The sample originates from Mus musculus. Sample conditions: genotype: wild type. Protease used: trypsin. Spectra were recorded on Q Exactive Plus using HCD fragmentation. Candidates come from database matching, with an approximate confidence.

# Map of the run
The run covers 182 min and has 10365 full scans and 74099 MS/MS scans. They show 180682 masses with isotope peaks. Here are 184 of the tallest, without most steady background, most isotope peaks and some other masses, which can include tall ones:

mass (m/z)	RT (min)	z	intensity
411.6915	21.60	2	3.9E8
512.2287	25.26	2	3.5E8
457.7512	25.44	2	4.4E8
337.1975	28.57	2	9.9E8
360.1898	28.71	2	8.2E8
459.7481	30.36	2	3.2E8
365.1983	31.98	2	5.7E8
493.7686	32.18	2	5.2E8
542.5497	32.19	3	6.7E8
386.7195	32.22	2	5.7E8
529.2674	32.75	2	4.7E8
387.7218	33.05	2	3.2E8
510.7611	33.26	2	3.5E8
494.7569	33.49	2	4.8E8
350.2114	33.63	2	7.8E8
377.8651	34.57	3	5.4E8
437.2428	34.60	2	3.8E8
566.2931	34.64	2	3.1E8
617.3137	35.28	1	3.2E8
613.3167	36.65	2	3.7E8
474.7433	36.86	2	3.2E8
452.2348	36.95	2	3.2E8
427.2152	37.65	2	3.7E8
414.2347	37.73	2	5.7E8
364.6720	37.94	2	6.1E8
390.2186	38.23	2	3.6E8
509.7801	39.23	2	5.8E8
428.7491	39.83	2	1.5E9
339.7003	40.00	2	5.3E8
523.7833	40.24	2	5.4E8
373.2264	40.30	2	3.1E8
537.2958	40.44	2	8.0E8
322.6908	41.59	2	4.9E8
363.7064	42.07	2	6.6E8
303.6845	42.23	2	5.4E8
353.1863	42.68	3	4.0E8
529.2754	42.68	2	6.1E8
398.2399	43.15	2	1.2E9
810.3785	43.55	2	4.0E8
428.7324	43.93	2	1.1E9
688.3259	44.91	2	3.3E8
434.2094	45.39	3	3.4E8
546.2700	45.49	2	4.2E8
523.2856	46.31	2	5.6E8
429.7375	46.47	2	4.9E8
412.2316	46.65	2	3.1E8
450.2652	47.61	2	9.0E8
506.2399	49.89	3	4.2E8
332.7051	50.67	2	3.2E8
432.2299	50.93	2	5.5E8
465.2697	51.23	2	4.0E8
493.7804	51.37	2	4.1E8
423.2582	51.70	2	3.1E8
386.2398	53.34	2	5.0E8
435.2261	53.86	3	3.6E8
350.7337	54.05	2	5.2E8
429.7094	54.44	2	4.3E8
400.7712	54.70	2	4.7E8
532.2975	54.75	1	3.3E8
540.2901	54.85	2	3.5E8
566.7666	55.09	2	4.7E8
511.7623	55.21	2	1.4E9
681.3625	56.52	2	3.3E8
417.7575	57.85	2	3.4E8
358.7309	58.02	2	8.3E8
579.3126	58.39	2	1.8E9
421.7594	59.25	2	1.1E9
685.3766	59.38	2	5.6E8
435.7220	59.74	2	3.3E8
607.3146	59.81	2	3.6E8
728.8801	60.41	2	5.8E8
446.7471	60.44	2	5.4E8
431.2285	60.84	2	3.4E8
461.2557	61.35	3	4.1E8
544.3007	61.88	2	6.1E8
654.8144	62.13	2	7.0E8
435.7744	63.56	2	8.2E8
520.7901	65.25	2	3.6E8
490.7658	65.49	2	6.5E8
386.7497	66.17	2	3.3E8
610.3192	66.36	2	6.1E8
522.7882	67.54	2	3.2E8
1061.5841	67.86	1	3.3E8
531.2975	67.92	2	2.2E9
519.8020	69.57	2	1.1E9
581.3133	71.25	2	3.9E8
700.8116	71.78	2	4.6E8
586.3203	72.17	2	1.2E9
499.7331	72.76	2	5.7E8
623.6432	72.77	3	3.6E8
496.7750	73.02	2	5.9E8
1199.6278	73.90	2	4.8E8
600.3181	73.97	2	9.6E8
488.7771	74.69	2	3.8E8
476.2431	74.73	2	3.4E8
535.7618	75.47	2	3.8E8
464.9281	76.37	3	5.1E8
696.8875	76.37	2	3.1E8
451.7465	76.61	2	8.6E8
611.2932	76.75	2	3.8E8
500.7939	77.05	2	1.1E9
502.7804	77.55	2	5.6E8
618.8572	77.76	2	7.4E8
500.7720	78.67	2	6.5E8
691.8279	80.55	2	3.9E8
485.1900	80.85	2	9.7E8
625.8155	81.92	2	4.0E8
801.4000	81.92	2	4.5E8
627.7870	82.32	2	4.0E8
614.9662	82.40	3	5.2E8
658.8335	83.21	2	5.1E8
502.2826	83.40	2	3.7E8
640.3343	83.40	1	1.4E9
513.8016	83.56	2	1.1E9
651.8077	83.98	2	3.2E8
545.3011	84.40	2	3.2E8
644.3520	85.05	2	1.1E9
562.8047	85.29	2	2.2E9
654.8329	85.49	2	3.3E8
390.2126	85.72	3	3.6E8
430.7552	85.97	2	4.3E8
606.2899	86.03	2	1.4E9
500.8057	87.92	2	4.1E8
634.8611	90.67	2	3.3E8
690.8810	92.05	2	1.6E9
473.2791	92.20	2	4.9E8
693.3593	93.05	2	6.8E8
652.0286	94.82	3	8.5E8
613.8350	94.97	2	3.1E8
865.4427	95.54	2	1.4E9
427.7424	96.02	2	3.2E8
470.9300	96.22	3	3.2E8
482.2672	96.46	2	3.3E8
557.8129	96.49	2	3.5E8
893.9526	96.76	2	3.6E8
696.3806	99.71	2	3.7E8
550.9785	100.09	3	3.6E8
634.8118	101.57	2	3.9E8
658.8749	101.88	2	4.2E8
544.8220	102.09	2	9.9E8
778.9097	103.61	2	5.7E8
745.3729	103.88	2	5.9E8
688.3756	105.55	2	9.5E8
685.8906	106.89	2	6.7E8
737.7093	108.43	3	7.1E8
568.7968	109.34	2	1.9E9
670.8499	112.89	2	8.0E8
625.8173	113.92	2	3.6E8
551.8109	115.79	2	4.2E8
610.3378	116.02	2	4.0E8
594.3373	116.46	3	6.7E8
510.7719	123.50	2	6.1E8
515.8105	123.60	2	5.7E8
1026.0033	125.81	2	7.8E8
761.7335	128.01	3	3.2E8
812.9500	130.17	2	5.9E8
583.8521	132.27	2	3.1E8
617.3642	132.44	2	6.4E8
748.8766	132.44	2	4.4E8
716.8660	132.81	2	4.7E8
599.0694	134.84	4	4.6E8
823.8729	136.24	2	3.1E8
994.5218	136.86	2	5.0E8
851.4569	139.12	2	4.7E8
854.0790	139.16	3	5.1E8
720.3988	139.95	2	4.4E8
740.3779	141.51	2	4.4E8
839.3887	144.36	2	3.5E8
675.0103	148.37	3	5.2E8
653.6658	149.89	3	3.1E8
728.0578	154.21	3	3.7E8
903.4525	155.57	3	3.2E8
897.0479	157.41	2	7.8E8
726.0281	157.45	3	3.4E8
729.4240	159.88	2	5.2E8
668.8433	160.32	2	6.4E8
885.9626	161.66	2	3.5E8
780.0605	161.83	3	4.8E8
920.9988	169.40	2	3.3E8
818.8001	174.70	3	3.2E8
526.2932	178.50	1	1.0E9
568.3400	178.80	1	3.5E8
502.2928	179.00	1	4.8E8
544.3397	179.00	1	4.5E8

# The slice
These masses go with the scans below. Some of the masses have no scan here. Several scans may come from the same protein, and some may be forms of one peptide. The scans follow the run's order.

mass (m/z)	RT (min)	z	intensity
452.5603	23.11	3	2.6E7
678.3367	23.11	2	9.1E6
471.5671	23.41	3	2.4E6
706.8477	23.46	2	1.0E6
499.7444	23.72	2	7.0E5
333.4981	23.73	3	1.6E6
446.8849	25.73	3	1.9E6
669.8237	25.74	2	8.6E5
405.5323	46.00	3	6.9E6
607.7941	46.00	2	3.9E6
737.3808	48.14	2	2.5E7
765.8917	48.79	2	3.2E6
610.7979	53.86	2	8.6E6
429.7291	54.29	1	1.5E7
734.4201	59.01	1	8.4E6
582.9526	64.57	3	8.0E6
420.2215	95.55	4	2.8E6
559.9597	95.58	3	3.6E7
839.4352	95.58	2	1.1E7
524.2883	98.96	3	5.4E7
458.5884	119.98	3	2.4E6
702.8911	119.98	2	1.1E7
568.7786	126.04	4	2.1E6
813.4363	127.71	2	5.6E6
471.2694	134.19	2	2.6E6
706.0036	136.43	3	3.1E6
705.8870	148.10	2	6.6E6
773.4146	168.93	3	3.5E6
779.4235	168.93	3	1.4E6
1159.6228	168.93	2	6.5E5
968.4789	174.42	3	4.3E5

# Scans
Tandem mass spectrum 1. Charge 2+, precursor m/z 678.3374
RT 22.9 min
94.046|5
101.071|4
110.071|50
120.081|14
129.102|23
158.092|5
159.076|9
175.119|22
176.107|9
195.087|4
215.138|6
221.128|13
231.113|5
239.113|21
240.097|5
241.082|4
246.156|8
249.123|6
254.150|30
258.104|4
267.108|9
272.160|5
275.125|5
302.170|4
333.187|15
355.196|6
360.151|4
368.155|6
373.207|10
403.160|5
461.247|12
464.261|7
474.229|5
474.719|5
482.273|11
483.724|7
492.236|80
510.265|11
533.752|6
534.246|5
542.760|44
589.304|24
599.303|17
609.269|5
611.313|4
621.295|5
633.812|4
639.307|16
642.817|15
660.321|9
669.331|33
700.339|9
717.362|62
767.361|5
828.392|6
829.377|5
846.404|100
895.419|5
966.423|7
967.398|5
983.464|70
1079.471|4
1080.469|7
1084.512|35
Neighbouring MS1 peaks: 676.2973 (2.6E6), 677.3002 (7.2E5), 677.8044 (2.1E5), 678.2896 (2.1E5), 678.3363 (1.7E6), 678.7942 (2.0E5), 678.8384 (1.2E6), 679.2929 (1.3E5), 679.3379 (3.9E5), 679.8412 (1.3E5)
Fragment matches:
101.071 → immonium Q
110.071 → immonium H
158.092 → y(1)-NH3
159.076 → b(2)
175.119 → y(1)
215.138 → int. LT
239.113 → int. TH
246.156 → y(2)
254.150 → b(3)-H2O
267.108 → int. HE
272.160 → b(3)
302.170 → int. SLT
333.187 → y(3)
355.196 → b(4)-H2O
368.155 → int. THE
373.207 → b(4)
461.247 → y(4)
482.273 → a(5)
483.724 → y(8)-NH3^2
492.236 → y(8)^2
510.265 → b(5)
533.752 → y(9)-H2O^2
534.246 → y(9)-NH3^2
542.760 → y(9)^2
589.304 → y(5)
599.303 → y(10)^2
611.313 → a(6)
621.295 → b(6)-H2O
633.812 → y(11)-H2O^2
639.307 → b(6)
642.817 → y(11)^2
669.331 → p-H2O^2
700.339 → y(6)-NH3
717.362 → y(6)
767.361 → b(7)
828.392 → y(7)-H2O
829.377 → y(7)-NH3
846.404 → y(7)
895.419 → b(8)
983.464 → y(8)
1084.512 → y(9)
Top candidate: ASLTHEQQQSAR
Certainty: secure
From: MICOS complex subunit Mic25 (Chchd6, Q91VN4)

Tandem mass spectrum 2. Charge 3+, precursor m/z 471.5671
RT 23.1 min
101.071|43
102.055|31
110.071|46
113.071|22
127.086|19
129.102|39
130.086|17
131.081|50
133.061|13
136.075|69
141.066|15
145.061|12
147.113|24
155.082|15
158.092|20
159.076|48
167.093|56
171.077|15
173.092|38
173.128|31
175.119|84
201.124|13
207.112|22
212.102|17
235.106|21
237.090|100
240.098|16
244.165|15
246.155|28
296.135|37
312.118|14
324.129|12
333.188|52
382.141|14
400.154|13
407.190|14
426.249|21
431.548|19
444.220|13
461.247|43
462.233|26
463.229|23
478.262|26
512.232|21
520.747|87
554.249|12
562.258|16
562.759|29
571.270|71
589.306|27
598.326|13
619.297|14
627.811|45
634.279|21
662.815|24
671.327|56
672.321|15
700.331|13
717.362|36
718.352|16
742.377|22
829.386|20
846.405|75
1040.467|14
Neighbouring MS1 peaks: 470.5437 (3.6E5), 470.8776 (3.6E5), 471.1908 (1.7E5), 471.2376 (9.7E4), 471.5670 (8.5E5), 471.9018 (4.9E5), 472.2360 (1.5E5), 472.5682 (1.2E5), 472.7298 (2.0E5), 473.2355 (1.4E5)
Relative to scan 1, the neutral mass is about 57.02 Da heavier. The peaks in common include that scan's b(2), y(1), y(2), y(3), y(4), y(5), y(6) and y(7). Moved by the same mass, divided by the ion's charge: that scan's y(8)^2 to 520.747, y(9)^2 to 571.270, y(10)^2 to 627.811, y(11)^2 to 671.327.
Fragment matches:
101.071 → immonium Q
102.055 → immonium E
110.071 → immonium H
131.081 → a(2)
141.066 → b(2)-H2O
158.092 → y(1)-NH3
159.076 → b(2)
173.128 → int. SL-CO
175.119 → y(1)
201.124 → int. SL
244.165 → a(3)
246.155 → y(2)
296.135 → int. TH[Carbamidomethyl]
324.129 → int. H[Carbamidomethyl]E
333.188 → y(3)
444.220 → y(4)-NH3
461.247 → y(4)
512.232 → y(8)-NH3^2
520.747 → y(8)^2
562.759 → y(9)-NH3^2
571.270 → y(9)^2
589.306 → y(5)
619.297 → y(10)-NH3^2
627.811 → y(10)^2
662.815 → y(11)-NH3^2
671.327 → y(11)^2
700.331 → y(6)-NH3
717.362 → y(6)
829.386 → y(7)-NH3
846.405 → y(7)
Top candidate: ASLTH[Carbamidomethyl]EQQQSAR
Certainty: probable
From: MICOS complex subunit Mic25 (Chchd6, Q91VN4)

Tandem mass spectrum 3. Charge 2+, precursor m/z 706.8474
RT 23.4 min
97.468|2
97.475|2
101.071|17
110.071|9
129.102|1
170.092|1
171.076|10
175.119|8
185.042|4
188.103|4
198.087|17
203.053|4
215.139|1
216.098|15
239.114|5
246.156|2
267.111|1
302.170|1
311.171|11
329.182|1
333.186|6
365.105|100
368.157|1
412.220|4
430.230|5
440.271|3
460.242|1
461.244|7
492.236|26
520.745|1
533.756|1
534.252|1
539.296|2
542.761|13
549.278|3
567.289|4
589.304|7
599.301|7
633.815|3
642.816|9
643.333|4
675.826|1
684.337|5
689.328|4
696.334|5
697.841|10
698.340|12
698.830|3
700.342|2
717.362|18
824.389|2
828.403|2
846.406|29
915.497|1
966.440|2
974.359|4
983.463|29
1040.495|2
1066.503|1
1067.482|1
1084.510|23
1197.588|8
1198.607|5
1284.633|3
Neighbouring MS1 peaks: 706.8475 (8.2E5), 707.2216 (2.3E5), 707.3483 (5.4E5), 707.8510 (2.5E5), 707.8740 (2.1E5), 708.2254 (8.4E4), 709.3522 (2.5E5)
The same neutral mass as scan 2, at another charge and at about the same time. A modification may sit on another residue here, which would move the fragments between the two sites. The peaks in common include that scan's y(1), y(2), y(3), y(4), y(5), y(6) and y(7).
Fragment matches:
101.071 → a(1)
110.071 → immonium H
175.119 → y(1)
188.103 → a(2)
198.087 → b(2)-H2O
215.139 → int. LT
216.098 → b(2)
239.114 → int. TH
246.156 → y(2)
267.111 → int. HE
302.170 → int. SLT
311.171 → b(3)-H2O
329.182 → b(3)
333.186 → y(3)
368.157 → int. THE
412.220 → b(4)-H2O
430.230 → b(4)
461.244 → y(4)
492.236 → y(8)^2
533.756 → y(9)-H2O^2
534.252 → y(9)-H2O^2+i
539.296 → a(5)
542.761 → y(9)^2
549.278 → b(5)-H2O
567.289 → b(5)
589.304 → y(5)
599.301 → y(10)^2
633.815 → y(11)-H2O^2
642.816 → y(11)^2
696.334 → b(6)
697.841 → p-H2O^2
698.340 → p-NH3^2
700.342 → y(6)-NH3
717.362 → y(6)
824.389 → b(7)
828.403 → y(7)-H2O
846.406 → y(7)
966.440 → y(8)-NH3
983.463 → y(8)
1066.503 → y(9)-H2O
1067.482 → y(9)-NH3
1084.510 → y(9)
1197.588 → y(10)
1284.633 → y(11)
Top candidate: [Carbamidomethyl]-ASLTHEQQQSAR
Certainty: probable
From: MICOS complex subunit Mic25 (Chchd6, Q91VN4)

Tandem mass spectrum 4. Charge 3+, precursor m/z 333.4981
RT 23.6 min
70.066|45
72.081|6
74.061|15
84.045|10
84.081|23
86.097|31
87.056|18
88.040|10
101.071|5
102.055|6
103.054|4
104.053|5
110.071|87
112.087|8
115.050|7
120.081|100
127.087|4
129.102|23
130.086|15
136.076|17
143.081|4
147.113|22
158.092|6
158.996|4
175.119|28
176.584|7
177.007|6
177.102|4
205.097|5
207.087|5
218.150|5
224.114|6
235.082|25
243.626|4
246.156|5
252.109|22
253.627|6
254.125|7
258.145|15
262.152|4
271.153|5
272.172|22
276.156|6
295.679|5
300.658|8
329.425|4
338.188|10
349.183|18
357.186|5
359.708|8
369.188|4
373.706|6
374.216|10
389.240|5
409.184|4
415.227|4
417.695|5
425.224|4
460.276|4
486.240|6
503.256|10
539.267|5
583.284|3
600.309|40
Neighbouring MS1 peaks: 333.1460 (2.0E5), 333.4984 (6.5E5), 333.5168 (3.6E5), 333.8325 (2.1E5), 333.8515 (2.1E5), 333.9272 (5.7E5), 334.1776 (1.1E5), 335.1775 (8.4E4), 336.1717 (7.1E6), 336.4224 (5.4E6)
Fragment matches:
70.066 → immonium P
84.045 → immonium E-H2O
87.056 → immonium N
101.071 → immonium Q
102.055 → immonium E
110.071 → immonium H
112.087 → immonium R-NH3
120.081 → immonium F
158.092 → y(1)-NH3
175.119 → y(1)
224.114 → int. NH-CO
246.156 → y(2)
252.109 → int. NH
300.658 → y(5)^2
357.186 → y(3)-NH3
369.188 → y(6)^2
374.216 → y(3)
417.695 → y(7)-NH3^2
503.256 → y(4)
583.284 → y(5)-NH3
600.309 → y(5)
Top candidate: FNHPEQAR
Certainty: secure
From: Kinesin-like protein KIF1A (Kif1a, P33173) (or a close relative)

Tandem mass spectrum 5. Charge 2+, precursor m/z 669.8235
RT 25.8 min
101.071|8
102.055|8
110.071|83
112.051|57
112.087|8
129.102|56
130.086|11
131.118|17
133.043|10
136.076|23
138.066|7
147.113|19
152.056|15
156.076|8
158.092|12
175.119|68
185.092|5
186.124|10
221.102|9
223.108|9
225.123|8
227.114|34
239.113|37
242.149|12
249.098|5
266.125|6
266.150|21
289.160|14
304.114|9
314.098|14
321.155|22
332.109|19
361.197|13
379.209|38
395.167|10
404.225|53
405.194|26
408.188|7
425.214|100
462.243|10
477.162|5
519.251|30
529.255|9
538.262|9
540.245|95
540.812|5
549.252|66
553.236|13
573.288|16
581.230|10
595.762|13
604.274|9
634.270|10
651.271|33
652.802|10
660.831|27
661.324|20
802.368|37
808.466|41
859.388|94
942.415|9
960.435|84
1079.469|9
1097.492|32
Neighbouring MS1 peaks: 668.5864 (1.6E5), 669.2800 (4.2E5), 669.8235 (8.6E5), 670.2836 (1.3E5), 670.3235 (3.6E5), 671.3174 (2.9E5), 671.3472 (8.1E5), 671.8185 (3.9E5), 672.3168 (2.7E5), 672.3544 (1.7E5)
Fragment matches:
101.071 → immonium Q
110.071 → immonium H
112.087 → immonium R-NH3
158.092 → y(1)-NH3
175.119 → y(1)
221.102 → int. HT-H2O
225.123 → b(2)-NH3
239.113 → int. HT
242.149 → b(2)
266.125 → int. QH
361.197 → b(3)-H2O
379.209 → b(3)
404.225 → y(4)
462.243 → b(4)-H2O
519.251 → y(5)
540.245 → y(11)-H2O^2
549.252 → y(11)^2
604.274 → y(12)-H2O^2
634.270 → y(6)
802.368 → y(8)
859.388 → y(9)
960.435 → y(10)
1097.492 → y(11)
Top candidate: LQHTGPADDGATR
Certainty: secure
From: Plakophilin-4 (Pkp4, Q68FH0)

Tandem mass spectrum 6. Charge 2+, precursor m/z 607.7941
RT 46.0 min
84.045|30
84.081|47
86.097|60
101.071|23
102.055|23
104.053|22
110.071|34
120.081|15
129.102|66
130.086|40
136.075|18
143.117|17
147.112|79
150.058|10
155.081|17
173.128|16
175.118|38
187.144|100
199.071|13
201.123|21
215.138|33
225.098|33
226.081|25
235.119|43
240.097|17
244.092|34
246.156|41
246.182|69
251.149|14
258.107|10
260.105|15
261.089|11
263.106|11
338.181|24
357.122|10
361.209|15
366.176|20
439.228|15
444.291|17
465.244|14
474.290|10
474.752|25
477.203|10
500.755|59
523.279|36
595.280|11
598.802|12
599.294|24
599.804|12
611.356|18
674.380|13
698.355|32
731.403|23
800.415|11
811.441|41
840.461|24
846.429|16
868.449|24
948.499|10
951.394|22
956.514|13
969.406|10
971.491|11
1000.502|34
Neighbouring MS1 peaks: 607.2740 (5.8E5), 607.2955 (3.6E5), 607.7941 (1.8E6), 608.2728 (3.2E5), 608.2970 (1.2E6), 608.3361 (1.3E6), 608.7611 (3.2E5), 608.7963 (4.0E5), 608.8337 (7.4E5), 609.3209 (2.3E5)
Fragment matches:
84.045 → immonium E-H2O
84.081 → immonium K-NH3
86.097 → immonium L/I
101.071 → immonium Q
102.055 → a(1)
104.053 → immonium M
110.071 → immonium H
129.102 → y(1)-H2O
130.086 → y(1)-NH3
147.112 → y(1)
226.081 → b(2)-H2O
244.092 → b(2)
246.182 → y(2)
357.122 → b(3)-H2O
361.209 → y(3)
366.176 → int. HLD
465.244 → int. HLDV
474.290 → y(4)
611.356 → y(5)
840.461 → y(7)
951.394 → b(8)-H2O
969.406 → b(8)
971.491 → y(8)
Top candidate: ENMTQHLDVK
Certainty: secure
From: Calcium-transporting ATPase (Atp2b4, E9Q828)

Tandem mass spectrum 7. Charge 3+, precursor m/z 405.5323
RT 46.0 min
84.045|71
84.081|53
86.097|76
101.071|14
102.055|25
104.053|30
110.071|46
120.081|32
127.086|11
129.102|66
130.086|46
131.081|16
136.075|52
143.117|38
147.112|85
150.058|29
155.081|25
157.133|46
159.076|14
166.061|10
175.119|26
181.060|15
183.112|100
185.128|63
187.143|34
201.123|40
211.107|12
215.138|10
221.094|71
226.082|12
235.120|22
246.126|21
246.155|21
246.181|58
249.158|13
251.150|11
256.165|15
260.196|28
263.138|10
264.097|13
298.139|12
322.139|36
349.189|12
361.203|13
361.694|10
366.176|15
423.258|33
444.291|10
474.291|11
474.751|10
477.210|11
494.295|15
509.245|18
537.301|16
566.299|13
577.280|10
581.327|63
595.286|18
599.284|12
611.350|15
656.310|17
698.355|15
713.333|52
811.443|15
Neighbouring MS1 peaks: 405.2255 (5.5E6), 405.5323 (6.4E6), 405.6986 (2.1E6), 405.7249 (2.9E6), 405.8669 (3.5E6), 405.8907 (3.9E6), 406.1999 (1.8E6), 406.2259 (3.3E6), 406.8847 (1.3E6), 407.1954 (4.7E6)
The same neutral mass as scan 6, in a different charge state and at about the same time. Recurring here: that scan's y(1), y(2), y(3), y(4) and y(5).
Fragment matches:
84.045 → immonium E-H2O
84.081 → immonium K-NH3
86.097 → immonium L/I
101.071 → immonium Q
102.055 → a(1)
104.053 → immonium M
110.071 → immonium H
129.102 → y(1)-H2O
130.086 → y(1)-NH3
147.112 → y(1)
226.082 → b(2)-H2O
246.181 → y(2)
361.203 → y(3)
361.694 → y(6)-NH3^2
366.176 → int. HLD
474.291 → y(4)
611.350 → y(5)
Top candidate: ENMTQHLDVK
Certainty: secure
From: Calcium-transporting ATPase (Atp2b4, E9Q828)

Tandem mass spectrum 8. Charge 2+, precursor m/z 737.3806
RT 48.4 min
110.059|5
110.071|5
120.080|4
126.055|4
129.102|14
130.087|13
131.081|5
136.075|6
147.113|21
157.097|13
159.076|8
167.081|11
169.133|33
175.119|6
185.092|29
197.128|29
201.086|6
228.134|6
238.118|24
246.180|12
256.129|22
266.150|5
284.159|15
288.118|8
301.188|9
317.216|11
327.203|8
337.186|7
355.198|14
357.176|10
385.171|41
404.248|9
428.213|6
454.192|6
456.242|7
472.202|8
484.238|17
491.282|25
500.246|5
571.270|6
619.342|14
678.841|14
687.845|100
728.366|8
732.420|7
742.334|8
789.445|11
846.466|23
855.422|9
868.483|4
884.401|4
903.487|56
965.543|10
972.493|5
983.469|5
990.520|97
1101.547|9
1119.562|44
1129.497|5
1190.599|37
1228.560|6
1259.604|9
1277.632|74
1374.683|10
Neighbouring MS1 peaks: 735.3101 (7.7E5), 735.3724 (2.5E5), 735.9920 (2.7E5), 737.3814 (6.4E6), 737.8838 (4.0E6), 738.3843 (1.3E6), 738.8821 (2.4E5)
Fragment matches:
129.102 → y(1)-H2O
130.087 → y(1)-NH3
131.081 → int. SA-CO
147.113 → y(1)
157.097 → int. PS-CO
159.076 → int. SA
167.081 → int. PS-H2O
169.133 → a(2)
185.092 → int. PS
197.128 → b(2)
201.086 → int. AE
228.134 → int. GGL
238.118 → int. PSA-H2O
246.180 → y(2)
256.129 → int. PSA
266.150 → b(3)-H2O
284.159 → b(3)
288.118 → int. SAE
317.216 → y(3)
327.203 → a(4)
337.186 → b(4)-H2O
355.198 → b(4)
385.171 → int. PSAE
404.248 → y(4)
456.242 → a(5)
472.202 → int. PSAES
484.238 → b(5)
491.282 → y(5)
571.270 → b(6)
619.342 → y(6)
678.841 → y(15)-H2O^2
687.845 → y(15)^2
732.420 → y(7)
742.334 → b(9)
789.445 → y(8)
846.466 → y(9)
855.422 → b(10)
903.487 → y(10)
983.469 → b(11)
990.520 → y(11)
1101.547 → y(12)-H2O
1119.562 → y(12)
1190.599 → y(13)
1277.632 → y(14)
1374.683 → y(15)
Top candidate: VPSAESGGGLQSSAVK
Certainty: secure
From: MICOS complex subunit Mic25 (Chchd6, Q91VN4)

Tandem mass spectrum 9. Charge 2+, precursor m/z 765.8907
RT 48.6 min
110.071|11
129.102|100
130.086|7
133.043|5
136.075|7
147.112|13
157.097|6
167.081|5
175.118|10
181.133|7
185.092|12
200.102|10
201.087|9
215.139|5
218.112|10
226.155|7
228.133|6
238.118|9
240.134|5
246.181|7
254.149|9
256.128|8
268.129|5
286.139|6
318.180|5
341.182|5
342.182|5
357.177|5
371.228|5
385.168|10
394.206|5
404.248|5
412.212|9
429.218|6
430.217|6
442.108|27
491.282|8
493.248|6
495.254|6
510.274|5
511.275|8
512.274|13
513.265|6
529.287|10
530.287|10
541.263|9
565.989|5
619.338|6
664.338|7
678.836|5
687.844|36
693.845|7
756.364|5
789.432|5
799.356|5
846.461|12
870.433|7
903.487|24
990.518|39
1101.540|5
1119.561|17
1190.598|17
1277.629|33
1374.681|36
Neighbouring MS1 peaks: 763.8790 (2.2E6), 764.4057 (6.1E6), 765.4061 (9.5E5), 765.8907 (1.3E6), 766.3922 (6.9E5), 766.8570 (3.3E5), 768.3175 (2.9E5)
Relative to scan 8, the neutral mass is about 57.02 Da heavier. Shared peaks include that scan's y(9), y(10), y(11), y(12), y(13), y(14), y(15) and y(15)^2. Moved by the same mass: scan 8's b(2) to 254.149, b(3) to 341.182, b(5) to 541.263, b(9) to 799.356.
Fragment matches:
129.102 → a(1)
130.086 → y(1)-NH3
147.112 → y(1)
157.097 → b(1)
167.081 → int. PS-H2O
185.092 → int. PS
201.087 → int. AE
226.155 → a(2)
228.133 → int. GGL
238.118 → int. PSA-H2O
246.181 → y(2)
254.149 → b(2)
256.128 → int. PSA
341.182 → b(3)
385.168 → int. PSAE
394.206 → b(4)-H2O
404.248 → y(4)
491.282 → y(5)
513.265 → a(5)
541.263 → b(5)
619.338 → y(6)
678.836 → y(15)-H2O^2
687.844 → y(15)^2
799.356 → b(9)
846.461 → y(9)
903.487 → y(10)
990.518 → y(11)
1101.540 → y(12)-H2O
1119.561 → y(12)
1190.598 → y(13)
1277.629 → y(14)
1374.681 → y(15)
Top candidate: [Carbamidomethyl]-VPSAESGGGLQSSAVK
Certainty: probable
From: MICOS complex subunit Mic25 (Chchd6, Q91VN4)

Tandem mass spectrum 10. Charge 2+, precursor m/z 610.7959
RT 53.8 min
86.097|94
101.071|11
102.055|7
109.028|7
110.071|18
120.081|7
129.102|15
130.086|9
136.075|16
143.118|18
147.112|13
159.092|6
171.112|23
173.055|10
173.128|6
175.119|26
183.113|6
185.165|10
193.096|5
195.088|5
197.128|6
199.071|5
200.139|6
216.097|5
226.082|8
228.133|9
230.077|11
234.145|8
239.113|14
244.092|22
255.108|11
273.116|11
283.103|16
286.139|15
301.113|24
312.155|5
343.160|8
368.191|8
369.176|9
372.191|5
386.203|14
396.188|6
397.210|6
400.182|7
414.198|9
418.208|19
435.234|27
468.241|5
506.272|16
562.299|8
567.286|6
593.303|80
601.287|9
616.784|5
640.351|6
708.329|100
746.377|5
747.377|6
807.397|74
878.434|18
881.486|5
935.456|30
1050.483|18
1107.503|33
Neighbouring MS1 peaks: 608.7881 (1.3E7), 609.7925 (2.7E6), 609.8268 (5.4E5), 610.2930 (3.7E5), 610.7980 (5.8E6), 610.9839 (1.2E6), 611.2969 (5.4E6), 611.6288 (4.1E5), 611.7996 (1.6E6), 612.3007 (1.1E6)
Fragment matches:
86.097 → immonium L/I
136.075 → immonium Y
143.118 → a(2)
171.112 → b(2)
173.055 → int. GD
175.119 → y(1)
228.133 → int. GAV
230.077 → int. GDG
244.092 → int. DGA
286.139 → b(3)
301.113 → int. GDGA
343.160 → b(4)
386.203 → a(5)
396.188 → b(5)-H2O
414.198 → b(5)
418.208 → y(3)-NH3
435.234 → y(3)
506.272 → y(4)
593.303 → y(5)
708.329 → y(6)
807.397 → y(7)
878.434 → y(8)
935.456 → y(9)
1050.483 → y(10)
1107.503 → y(11)
Top candidate: LGDGAVDSAPYR
Certainty: probable
From: Mitochondrial uncoupling protein 4 (Slc25a27, Q9D6D0)

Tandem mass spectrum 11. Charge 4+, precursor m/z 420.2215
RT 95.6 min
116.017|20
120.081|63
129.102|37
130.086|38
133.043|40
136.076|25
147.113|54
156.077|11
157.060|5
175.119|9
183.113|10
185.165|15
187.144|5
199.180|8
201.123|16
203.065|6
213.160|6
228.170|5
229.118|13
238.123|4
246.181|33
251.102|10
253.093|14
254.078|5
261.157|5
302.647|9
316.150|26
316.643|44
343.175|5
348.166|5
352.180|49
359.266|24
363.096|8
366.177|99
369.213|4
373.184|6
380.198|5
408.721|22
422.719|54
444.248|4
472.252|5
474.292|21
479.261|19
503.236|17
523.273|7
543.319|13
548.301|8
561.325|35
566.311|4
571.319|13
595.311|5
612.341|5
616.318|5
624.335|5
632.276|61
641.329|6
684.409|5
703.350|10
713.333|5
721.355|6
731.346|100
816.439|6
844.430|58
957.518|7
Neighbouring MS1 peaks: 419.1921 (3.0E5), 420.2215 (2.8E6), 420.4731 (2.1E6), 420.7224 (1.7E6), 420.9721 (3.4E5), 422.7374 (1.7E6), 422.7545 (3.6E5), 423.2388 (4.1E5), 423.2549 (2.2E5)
Fragment matches:
129.102 → y(1)-H2O
130.086 → y(1)-NH3
133.043 → immonium C(cam)
147.113 → y(1)
185.165 → int. VL-CO
201.123 → int. EV-CO
203.065 → int. SD
213.160 → int. VL
228.170 → y(2)-H2O
229.118 → int. EV
246.181 → y(2)
253.093 → b(2)
316.150 → int. SDL
316.643 → b(5)^2
348.166 → b(3)-H2O
352.180 → y(6)-H2O^2
359.266 → y(3)
363.096 → int. C[Carbamidomethyl]SD
366.177 → b(3)
373.184 → b(9)^3
408.721 → y(7)-H2O^2
422.719 → b(7)^2
474.292 → y(4)
479.261 → b(8)^2
503.236 → b(4)
543.319 → y(5)-H2O
561.325 → y(5)
632.276 → b(5)
703.350 → y(6)-H2O
713.333 → b(6)-H2O
721.355 → y(6)
731.346 → b(6)
816.439 → a(7)
844.430 → b(7)
957.518 → b(8)
Top candidate: DHLHEVLLC[Carbamidomethyl]SDLVK
Certainty: secure
From: MICOS complex subunit Mic25 (Chchd6, Q91VN4)

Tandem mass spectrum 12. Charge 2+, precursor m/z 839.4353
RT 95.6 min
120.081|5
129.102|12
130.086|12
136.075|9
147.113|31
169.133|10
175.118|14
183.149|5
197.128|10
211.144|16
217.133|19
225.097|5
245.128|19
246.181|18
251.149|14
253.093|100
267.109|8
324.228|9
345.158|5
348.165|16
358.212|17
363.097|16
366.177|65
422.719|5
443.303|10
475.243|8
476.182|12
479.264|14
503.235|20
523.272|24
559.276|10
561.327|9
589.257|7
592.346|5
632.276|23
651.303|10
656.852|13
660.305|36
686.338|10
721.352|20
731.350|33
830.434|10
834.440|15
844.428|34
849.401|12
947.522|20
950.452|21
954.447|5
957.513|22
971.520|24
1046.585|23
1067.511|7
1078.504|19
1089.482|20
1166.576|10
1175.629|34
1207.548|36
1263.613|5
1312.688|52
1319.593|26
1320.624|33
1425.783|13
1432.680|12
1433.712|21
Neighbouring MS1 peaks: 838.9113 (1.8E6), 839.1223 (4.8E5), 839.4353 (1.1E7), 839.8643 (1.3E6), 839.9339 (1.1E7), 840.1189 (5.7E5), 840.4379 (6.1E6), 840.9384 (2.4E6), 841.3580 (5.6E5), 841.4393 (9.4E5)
The same neutral mass as scan 11, at another charge and at about the same time. Recurring here: scan 11's b(7), b(7)^2, b(8), b(8)^2, y(1), y(2), y(5) and y(6).
Fragment matches:
129.102 → y(1)-H2O
130.086 → y(1)-NH3
147.113 → y(1)
225.097 → a(2)
246.181 → y(2)
251.149 → int. HL
253.093 → b(2)
267.109 → int. HE
348.165 → b(3)-H2O
363.097 → int. C[Carbamidomethyl]SD
366.177 → b(3)
422.719 → b(7)^2
475.243 → a(4)
476.182 → int. LC[Carbamidomethyl]SD
479.264 → b(8)^2
503.235 → b(4)
559.276 → b(9)^2
561.327 → y(5)
632.276 → b(5)
651.303 → b(11)-H2O^2
656.852 → y(11)^2
660.305 → b(11)^2
721.352 → y(6)
731.350 → b(6)
830.434 → p-H2O^2
834.440 → y(7)
844.428 → b(7)
947.522 → y(8)
957.513 → b(8)
1046.585 → y(9)
1175.629 → y(10)
1312.688 → y(11)
1319.593 → b(11)
1425.783 → y(12)
1432.680 → b(12)
Top candidate: DHLHEVLLC[Carbamidomethyl]SDLVK
Certainty: secure
From: MICOS complex subunit Mic25 (Chchd6, Q91VN4)

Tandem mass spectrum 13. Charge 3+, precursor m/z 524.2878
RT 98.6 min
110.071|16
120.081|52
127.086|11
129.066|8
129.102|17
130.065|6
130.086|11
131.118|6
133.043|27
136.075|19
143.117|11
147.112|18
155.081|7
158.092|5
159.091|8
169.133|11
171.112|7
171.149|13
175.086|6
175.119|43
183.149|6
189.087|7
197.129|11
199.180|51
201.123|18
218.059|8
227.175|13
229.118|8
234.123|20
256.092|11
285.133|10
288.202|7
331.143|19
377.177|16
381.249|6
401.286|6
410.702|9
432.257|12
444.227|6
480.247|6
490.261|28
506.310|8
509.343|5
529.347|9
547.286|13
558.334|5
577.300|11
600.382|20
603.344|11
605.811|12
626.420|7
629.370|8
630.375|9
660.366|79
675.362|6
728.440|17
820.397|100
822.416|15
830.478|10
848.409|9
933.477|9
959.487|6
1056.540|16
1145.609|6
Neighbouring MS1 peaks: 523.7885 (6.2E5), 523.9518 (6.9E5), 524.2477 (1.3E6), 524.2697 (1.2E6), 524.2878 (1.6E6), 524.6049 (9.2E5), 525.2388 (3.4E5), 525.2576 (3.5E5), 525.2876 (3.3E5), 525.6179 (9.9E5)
Fragment matches:
133.043 → immonium C(cam)
158.092 → y(1)-NH3
175.119 → y(1)
201.123 → a(2)
229.118 → b(2)
288.202 → y(2)
401.286 → y(3)
529.347 → y(4)
600.382 → y(5)
728.440 → y(6)
1145.609 → y(10)
Top candidate: VEPVC[Carbamidomethyl]SGLQAQILR as its M+1 isotope
Certainty: probable
From: MICOS complex subunit Mic25 (Chchd6, Q91VN4)

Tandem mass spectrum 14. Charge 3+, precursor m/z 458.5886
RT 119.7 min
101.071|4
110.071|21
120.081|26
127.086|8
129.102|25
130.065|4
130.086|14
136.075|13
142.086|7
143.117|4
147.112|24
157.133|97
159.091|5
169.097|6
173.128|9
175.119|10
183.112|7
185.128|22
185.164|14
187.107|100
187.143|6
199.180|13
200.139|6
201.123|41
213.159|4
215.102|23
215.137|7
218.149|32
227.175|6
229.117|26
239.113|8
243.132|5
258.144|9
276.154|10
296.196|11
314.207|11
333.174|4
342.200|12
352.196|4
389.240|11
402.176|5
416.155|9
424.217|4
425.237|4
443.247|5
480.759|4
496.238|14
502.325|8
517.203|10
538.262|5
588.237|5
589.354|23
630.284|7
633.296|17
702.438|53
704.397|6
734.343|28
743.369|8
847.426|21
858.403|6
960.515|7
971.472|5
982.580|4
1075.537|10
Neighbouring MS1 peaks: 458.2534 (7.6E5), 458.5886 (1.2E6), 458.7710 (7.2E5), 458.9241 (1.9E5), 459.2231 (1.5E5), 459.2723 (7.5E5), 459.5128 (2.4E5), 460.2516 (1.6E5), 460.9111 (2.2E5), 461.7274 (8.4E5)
Fragment matches:
129.102 → y(1)-H2O
130.065 → y(2)-NH3^2
130.086 → y(1)-NH3
147.112 → y(1)
258.144 → y(2)-H2O
276.154 → y(2)
389.240 → y(3)
424.217 → y(7)^2
480.759 → y(8)^2
734.343 → y(6)
847.426 → y(7)
960.515 → y(8)
Top candidate: SNLVLLESEIEK
Certainty: favoured
From: Schlafen family member 3, isoform 2 (OTTMUSPWKG00059400, A0A1G5SJF9), if the peptide is right

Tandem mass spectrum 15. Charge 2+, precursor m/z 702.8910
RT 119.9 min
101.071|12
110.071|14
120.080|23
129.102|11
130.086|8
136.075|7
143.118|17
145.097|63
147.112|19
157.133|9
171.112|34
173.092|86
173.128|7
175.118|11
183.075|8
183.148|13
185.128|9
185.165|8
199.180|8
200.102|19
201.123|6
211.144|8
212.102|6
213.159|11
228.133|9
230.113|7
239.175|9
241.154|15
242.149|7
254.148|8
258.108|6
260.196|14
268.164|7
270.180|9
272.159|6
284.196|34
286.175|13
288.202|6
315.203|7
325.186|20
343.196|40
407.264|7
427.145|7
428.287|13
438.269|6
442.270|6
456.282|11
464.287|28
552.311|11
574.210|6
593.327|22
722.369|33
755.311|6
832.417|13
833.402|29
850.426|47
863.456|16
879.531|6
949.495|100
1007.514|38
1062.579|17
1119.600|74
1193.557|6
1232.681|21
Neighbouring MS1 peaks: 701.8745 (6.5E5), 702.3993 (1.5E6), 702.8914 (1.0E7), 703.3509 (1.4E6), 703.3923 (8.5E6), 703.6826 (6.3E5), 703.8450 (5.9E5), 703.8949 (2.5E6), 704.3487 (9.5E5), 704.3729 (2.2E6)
Fragment matches:
101.071 → immonium Q
120.080 → immonium F
129.102 → y(1)-H2O
130.086 → y(1)-NH3
145.097 → a(2)
147.112 → y(1)
157.133 → int. AL-CO
173.092 → b(2)
185.128 → int. AL
185.165 → int. IV-CO
213.159 → int. IV
228.133 → int. VQ
230.113 → int. QE-CO
242.149 → int. ALG
258.108 → int. QE
260.196 → y(2)
268.164 → b(3)-H2O
270.180 → int. GIV
286.175 → b(3)
315.203 → a(4)
325.186 → b(4)-H2O
343.196 → b(4)
407.264 → y(3)
428.287 → a(5)
438.269 → b(5)-H2O
456.282 → b(5)
464.287 → y(4)
593.327 → y(5)
722.369 → y(6)
832.417 → y(7)-H2O
833.402 → y(7)-NH3
850.426 → y(7)
949.495 → y(8)
1062.579 → y(9)
1119.600 → y(10)
1232.681 → y(11)
Top candidate: TALGIVQEEGFLK
Certainty: secure
From: Mitochondrial uncoupling protein 4 (Slc25a27, Q9D6D0)
Likely co-fragmented peptide: VALIGSPVDLTYR [z=2] - b(2) 171.112, y(1) 175.118, b(3) 284.196, y(4) 552.311, y(7) 863.456, y(9) 1007.514

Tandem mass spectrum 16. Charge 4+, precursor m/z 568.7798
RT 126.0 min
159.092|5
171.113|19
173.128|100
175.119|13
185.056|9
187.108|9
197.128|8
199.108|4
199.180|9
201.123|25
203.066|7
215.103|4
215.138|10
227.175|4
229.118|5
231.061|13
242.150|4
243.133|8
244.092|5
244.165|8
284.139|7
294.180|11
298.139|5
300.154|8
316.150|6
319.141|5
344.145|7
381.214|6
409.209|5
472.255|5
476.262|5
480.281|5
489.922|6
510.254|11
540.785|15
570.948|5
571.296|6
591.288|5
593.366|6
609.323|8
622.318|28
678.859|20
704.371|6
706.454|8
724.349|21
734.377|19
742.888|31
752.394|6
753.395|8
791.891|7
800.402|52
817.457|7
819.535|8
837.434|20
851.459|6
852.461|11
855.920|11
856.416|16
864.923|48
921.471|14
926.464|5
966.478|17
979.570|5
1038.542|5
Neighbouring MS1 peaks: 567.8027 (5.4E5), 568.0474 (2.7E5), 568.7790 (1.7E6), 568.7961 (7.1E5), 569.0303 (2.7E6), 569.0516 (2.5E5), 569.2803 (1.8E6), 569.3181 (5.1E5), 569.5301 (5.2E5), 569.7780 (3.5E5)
Fragment matches:
173.128 → a(2)
175.119 → y(1)
201.123 → b(2)
203.066 → int. DD-CO
215.138 → int. LE-CO
229.118 → int. ID
231.061 → int. DD
242.150 → int. QL
243.133 → int. LE
244.092 → int. DQ
298.139 → b(3)-H2O
316.150 → b(3)
344.145 → int. IDD
472.255 → y(7)^2
540.785 → y(8)^2
622.318 → y(9)^2
678.859 → y(10)^2
734.377 → y(11)-NH3^2
742.888 → y(11)^2
791.891 → y(12)-NH3^2
800.402 → y(12)^2
855.920 → y(13)-H2O^2
856.416 → y(13)-NH3^2
864.923 → y(13)^2
921.471 → y(14)^2
Top candidate: SIDDLEDQLYHQLEQNRR
Certainty: secure
From: Tropomyosin 1, alpha (Tpm1, E9Q452)

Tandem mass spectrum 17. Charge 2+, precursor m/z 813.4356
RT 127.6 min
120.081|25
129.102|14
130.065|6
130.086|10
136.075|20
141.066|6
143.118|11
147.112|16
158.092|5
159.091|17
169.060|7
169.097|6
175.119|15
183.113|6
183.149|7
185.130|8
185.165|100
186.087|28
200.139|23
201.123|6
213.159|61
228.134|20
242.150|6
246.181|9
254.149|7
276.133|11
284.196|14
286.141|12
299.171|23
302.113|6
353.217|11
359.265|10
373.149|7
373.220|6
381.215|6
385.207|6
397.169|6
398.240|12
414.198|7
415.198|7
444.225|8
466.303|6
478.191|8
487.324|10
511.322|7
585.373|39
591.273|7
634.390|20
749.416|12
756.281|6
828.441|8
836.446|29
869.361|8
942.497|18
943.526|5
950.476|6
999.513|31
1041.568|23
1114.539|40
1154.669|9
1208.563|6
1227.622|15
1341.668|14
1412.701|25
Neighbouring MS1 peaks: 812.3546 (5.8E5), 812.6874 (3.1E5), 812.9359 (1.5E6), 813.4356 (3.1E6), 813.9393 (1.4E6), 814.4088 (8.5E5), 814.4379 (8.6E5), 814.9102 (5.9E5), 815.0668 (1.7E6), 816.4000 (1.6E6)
Fragment matches:
143.118 → a(2)
158.092 → y(1)-NH3
159.091 → immonium W
175.119 → y(1)
286.141 → b(3)
585.373 → y(5)
942.497 → y(8)
1041.568 → y(9)
1154.669 → y(10)
1208.563 → b(11)-NH3
Top candidate: VADWLVQNDPSLLR
Certainty: probable
From: Centrosomal protein of 170 kDa protein B (Cep170b, Q80U49)
Likely co-fragmented peptide: VIANLDYSDFQIVK [z=2] - y(1) 147.112, b(2) 213.159, y(2) 246.181, b(3) 284.196, y(3) 359.265, b(4) 398.240, y(4) 487.324, b(5) 511.322, y(5) 634.390, y(6) 749.416, y(7) 836.446, y(8) 999.513, y(9) 1114.539, y(10) 1227.622, y(11) 1341.668, y(12) 1412.701

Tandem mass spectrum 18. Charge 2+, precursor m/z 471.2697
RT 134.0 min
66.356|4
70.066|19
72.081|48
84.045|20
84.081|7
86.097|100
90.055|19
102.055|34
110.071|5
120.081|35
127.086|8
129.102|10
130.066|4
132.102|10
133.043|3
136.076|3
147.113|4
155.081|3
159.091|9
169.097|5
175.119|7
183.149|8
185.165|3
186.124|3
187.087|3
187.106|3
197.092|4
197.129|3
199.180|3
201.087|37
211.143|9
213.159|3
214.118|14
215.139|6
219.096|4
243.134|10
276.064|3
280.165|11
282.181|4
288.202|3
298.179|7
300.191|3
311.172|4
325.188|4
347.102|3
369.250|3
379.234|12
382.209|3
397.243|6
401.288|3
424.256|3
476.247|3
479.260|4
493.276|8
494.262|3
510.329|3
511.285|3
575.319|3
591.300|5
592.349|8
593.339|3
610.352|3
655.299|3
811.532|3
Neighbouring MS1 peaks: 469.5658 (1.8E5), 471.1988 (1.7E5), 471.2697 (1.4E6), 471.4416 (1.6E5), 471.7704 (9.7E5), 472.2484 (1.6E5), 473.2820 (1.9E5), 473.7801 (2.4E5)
Fragment matches:
70.066 → immonium P
72.081 → immonium V
84.045 → immonium E-H2O
86.097 → immonium L/I
90.055 → y(1)
102.055 → immonium E
169.097 → int. SV-H2O
183.149 → int. PL-CO
185.165 → int. VL-CO
186.124 → a(2)
187.106 → int. SV
197.092 → b(2)-NH3
201.087 → y(2)-H2O
211.143 → int. PL
213.159 → int. VL
214.118 → b(2)
215.139 → int. LE-CO
219.096 → y(2)
243.134 → int. LE
282.181 → int. LSV-H2O
300.191 → int. LSV
311.172 → b(3)
325.188 → int. NPL
397.243 → int. PLSV
424.256 → b(4)
493.276 → b(5)-H2O
494.262 → b(5)-NH3
510.329 → int. PLSVL
511.285 → b(5)
592.349 → b(6)-H2O
593.339 → b(6)-NH3
610.352 → b(6)
Top candidate: VNPLSVLEA
Certainty: secure
From: Peroxiredoxin-like 2A (Prxl2a, Q9CYH2)

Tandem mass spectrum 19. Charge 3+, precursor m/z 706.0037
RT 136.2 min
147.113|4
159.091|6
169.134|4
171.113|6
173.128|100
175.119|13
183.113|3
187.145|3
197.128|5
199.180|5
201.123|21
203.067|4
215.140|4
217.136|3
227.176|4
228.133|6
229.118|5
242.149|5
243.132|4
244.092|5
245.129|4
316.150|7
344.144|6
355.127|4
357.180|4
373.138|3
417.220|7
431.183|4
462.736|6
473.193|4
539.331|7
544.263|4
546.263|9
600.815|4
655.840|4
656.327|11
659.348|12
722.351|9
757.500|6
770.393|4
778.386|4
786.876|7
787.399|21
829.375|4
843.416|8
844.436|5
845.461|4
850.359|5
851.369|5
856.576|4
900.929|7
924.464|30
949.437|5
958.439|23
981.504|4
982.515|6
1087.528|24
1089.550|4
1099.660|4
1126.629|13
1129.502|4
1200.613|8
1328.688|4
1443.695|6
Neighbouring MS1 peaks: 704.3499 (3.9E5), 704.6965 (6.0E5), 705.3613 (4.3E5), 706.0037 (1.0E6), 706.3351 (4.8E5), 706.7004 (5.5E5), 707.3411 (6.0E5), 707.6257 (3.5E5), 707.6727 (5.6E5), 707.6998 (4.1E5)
Compared with scan 16, the neutral mass is about 156.10 Da lighter. The peaks in common include that scan's b(2), b(3) and y(1). Moved by the same mass, divided by the ion's charge: that scan's y(8)^2 to 462.736 (y(7)^2 here), y(10)^2 to 600.815 (y(9)^2 here), y(12)^2 to 722.351 (y(11)^2 here), y(13)^2 to 786.876 (y(12)^2 here), y(14)^2 to 843.416 (y(13)^2 here).
Fragment matches:
173.128 → a(2)
175.119 → y(1)
183.113 → b(2)-H2O
201.123 → b(2)
215.140 → int. LE-CO
229.118 → int. ID
242.149 → int. QL
243.132 → int. LE
244.092 → int. DQ
316.150 → b(3)
344.144 → int. IDD
355.127 → int. EDQ-H2O
357.180 → int. DQL
373.138 → int. EDQ
417.220 → y(3)
462.736 → y(7)^2
544.263 → b(5)
546.263 → y(4)
600.815 → y(9)^2
655.840 → y(10)-H2O^2
656.327 → y(10)-NH3^2
659.348 → y(5)
722.351 → y(11)^2
786.876 → y(12)^2
787.399 → y(6)
843.416 → y(13)^2
900.929 → y(14)^2
924.464 → y(7)
949.437 → y(15)-H2O^2
958.439 → y(15)^2
1087.528 → y(8)
1200.613 → y(9)
1443.695 → y(11)
Top candidate: SIDDLEDQLYHQLEQNR
Certainty: secure
From: Tropomyosin 1, alpha (Tpm1, E9Q452)

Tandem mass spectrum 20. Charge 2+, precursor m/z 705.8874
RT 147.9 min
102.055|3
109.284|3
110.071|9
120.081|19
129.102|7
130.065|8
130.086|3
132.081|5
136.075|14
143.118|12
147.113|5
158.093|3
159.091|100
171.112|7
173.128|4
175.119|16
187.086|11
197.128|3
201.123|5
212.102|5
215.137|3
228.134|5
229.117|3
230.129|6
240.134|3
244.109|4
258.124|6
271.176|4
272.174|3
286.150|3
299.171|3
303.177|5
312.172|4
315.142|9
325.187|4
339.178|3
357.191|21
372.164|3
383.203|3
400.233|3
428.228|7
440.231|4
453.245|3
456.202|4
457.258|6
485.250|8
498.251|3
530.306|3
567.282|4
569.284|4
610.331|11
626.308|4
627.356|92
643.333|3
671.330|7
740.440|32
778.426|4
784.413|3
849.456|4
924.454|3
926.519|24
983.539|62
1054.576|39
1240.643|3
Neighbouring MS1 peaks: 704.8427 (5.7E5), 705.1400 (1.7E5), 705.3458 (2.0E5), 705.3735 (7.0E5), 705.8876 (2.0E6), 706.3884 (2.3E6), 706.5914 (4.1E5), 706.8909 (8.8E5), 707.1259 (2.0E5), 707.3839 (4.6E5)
Fragment matches:
143.118 → a(2)
158.093 → y(1)-NH3
159.091 → immonium W
171.112 → b(2)
175.119 → y(1)
212.102 → int. PN
228.134 → int. NI
230.129 → int. WA-CO
244.109 → int. GW
258.124 → int. WA
286.150 → y(2)-NH3
303.177 → y(2)
315.142 → int. WAG
325.187 → int. IPN
339.178 → b(3)-H2O
357.191 → b(3)
400.233 → a(4)
428.228 → b(4)
453.245 → int. PNIQ
457.258 → a(5)
485.250 → b(5)
530.306 → y(4)
610.331 → y(5)-NH3
627.356 → y(5)
643.333 → a(6)
671.330 → b(6)
740.440 → y(6)
784.413 → b(7)
926.519 → y(7)
983.539 → y(8)
1054.576 → y(9)
Top candidate: GLWAGWIPNIQR
Certainty: secure
From: Mitochondrial uncoupling protein 4 (Slc25a27, Q9D6D0)

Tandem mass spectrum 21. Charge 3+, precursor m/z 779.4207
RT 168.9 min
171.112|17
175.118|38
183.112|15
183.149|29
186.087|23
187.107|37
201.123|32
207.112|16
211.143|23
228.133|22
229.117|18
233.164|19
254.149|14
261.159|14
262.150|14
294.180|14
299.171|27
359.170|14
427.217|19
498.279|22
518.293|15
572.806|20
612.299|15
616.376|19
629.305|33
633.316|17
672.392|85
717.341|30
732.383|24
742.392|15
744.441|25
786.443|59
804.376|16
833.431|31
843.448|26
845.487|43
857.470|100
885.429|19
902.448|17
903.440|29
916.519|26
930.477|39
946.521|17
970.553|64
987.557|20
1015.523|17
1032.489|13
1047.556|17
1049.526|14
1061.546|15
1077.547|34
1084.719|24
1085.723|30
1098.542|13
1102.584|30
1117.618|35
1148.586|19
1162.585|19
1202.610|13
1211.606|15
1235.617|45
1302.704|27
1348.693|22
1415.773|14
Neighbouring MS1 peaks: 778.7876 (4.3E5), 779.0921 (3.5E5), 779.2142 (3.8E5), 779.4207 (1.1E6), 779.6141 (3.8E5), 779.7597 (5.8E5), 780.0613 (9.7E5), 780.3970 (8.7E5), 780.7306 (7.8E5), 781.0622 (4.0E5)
Fragment matches:
187.107 → b(2)
228.133 → int. IGG
299.171 → int. IGQ
427.217 → int. PTDL
672.392 → y(6)
786.443 → y(7)
857.470 → y(8)
970.553 → y(9)
1117.618 → y(10)
1302.704 → y(12)
1415.773 → y(13)
Top candidate: SVIGGMM[Oxidation]AGVIGQFLANPTDLVK as its M+2 isotope
Certainty: uncertain
Also possible: SVIGGM[Oxidation]MAGVIGQFLANPTDLVK as its M+2 isotope (uncertain)
From: Mitochondrial uncoupling protein 4 (Slc25a27, Q9D6D0)

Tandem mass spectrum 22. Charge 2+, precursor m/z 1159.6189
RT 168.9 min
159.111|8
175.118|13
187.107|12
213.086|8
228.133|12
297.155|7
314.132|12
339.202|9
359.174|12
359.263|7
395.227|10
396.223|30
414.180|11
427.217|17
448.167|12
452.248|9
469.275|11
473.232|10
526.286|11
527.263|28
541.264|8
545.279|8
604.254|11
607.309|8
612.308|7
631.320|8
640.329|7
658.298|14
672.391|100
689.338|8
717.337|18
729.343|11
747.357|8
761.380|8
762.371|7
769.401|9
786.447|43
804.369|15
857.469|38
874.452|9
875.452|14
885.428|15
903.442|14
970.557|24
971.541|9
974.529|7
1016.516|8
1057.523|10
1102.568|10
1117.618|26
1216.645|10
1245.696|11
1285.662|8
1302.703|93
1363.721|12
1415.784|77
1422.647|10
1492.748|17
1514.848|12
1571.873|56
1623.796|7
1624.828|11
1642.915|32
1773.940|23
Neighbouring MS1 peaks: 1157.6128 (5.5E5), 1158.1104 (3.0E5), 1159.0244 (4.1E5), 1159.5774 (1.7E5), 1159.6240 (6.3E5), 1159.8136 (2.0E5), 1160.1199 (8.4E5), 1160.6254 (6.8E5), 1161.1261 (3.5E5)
Fragment matches:
159.111 → a(2)
187.107 → b(2)
228.133 → int. IGG
314.132 → int. PTD
339.202 → b(4)-H2O
359.174 → int. IGGM
359.263 → y(3)
396.223 → b(5)-H2O
427.217 → int. PTDL
526.286 → int. PTDLV
527.263 → b(6)-H2O
545.279 → b(6)
658.298 → b(7)-H2O
672.391 → y(6)
729.343 → b(8)-H2O
747.357 → b(8)
769.401 → y(7)-NH3
786.447 → y(7)
804.369 → b(9)
857.469 → y(8)
885.428 → b(10)-H2O
903.442 → b(10)
970.557 → y(9)
1016.516 → b(11)
1117.618 → y(10)
1245.696 → y(11)
1285.662 → y(12)-NH3
1302.703 → y(12)
1415.784 → y(13)
1514.848 → y(14)
1571.873 → y(15)
1642.915 → y(16)
1773.940 → y(17)
Top candidate: SVIGGMMAGVIGQFLANPTDLVK
Certainty: secure
From: Mitochondrial uncoupling protein 4 (Slc25a27, Q9D6D0)

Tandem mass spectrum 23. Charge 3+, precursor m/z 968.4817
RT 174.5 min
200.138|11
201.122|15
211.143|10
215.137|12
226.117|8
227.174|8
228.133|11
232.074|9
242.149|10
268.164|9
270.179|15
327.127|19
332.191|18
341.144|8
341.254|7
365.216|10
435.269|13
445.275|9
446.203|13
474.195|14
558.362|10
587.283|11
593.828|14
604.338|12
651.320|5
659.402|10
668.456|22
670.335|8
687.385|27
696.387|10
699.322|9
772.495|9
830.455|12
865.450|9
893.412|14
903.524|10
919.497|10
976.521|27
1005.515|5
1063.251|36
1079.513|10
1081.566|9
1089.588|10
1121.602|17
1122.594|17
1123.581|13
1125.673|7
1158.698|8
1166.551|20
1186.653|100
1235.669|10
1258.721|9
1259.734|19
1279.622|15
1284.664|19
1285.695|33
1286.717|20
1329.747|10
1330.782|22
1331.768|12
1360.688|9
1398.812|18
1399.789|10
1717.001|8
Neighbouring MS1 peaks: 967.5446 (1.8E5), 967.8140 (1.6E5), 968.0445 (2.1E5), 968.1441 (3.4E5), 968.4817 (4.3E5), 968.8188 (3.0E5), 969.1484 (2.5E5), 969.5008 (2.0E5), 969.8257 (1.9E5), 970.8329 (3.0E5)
Fragment matches:
232.074 → b(2)
332.191 → y(3)
445.275 → y(4)
446.203 → b(4)
558.362 → y(5)
659.402 → y(6)
772.495 → y(7)
903.524 → y(8)
1121.602 → y(10)
1284.664 → y(11)
Top candidate: AC[Carbamidomethyl]LTLC[Carbamidomethyl]SPGTSLENIYSMMLTLIGQK as its M+2 isotope
Certainty: probable
From: Xaa-Pro aminopeptidase 3 (Xpnpep3, B7ZMP1)

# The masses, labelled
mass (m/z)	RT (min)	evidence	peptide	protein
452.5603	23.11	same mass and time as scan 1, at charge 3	ASLTHEQQQSAR	Chchd6
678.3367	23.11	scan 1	ASLTHEQQQSAR	Chchd6
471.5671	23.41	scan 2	ASLTH[Carbamidomethyl]EQQQSAR	Chchd6
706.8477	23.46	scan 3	[Carbamidomethyl]-ASLTHEQQQSAR	Chchd6
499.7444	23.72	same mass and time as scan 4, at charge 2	FNHPEQAR	Kif1a (or a close relative)
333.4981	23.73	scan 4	FNHPEQAR	Kif1a (or a close relative)
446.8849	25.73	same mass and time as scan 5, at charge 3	LQHTGPADDGATR	Pkp4
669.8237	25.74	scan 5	LQHTGPADDGATR	Pkp4
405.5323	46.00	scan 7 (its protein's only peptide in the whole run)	ENMTQHLDVK	Atp2b4 (rests on one peptide)
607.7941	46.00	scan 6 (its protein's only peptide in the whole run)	ENMTQHLDVK	Atp2b4 (rests on one peptide)
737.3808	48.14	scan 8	VPSAESGGGLQSSAVK	Chchd6
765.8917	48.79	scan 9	[Carbamidomethyl]-VPSAESGGGLQSSAVK	Chchd6
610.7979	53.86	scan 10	LGDGAVDSAPYR	Slc25a27
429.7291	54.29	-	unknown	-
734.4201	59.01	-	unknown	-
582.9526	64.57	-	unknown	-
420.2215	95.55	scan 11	DHLHEVLLC[Carbamidomethyl]SDLVK	Chchd6
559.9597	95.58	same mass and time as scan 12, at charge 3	DHLHEVLLC[Carbamidomethyl]SDLVK	Chchd6
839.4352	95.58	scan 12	DHLHEVLLC[Carbamidomethyl]SDLVK	Chchd6
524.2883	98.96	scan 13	VEPVC[Carbamidomethyl]SGLQAQILR as its M+1 isotope	Chchd6
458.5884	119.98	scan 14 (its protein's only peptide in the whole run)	SNLVLLESEIEK (uncertain)	Schlafen family member 3, isoform 2 (A0A1G5SJF9), if the peptide is right (rests on one peptide)
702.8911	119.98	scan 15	TALGIVQEEGFLK	Slc25a27
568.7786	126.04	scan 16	SIDDLEDQLYHQLEQNRR	Tpm1
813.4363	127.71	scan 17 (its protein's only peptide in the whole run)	VADWLVQNDPSLLR	Cep170b (rests on one peptide)
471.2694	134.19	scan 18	VNPLSVLEA	Prxl2a
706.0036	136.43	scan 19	SIDDLEDQLYHQLEQNR	Tpm1
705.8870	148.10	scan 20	GLWAGWIPNIQR	Slc25a27
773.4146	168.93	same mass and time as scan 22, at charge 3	SVIGGMMAGVIGQFLANPTDLVK	Slc25a27
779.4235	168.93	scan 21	SVIGGMM[Oxidation]AGVIGQFLANPTDLVK as its M+2 isotope (site uncertain)	Slc25a27
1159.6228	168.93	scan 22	SVIGGMMAGVIGQFLANPTDLVK	Slc25a27
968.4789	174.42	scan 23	AC[Carbamidomethyl]LTLC[Carbamidomethyl]SPGTSLENIYSMMLTLIGQK as its M+2 isotope	Xpnpep3

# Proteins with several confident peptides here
- Scans 1, 2, 3, 8, 9, 11, 12 and 13: 4 peptides of MICOS complex subunit Mic25 (Chchd6, Q91VN4). These scans cover residues 107-122, 163-174, 231-244 and 248-261 of its 273 residues.
- Scans 10, 15, 20, 21 and 22: 4 peptides of Mitochondrial uncoupling protein 4 (Slc25a27, Q9D6D0). These scans cover residues 57-68, 73-85, 129-151 and 187-198 of its 322 residues.
- Scans 16 and 19: 2 peptides of Tropomyosin 1, alpha (Tpm1, E9Q452). These scans cover residues 252-269 of its 281 residues.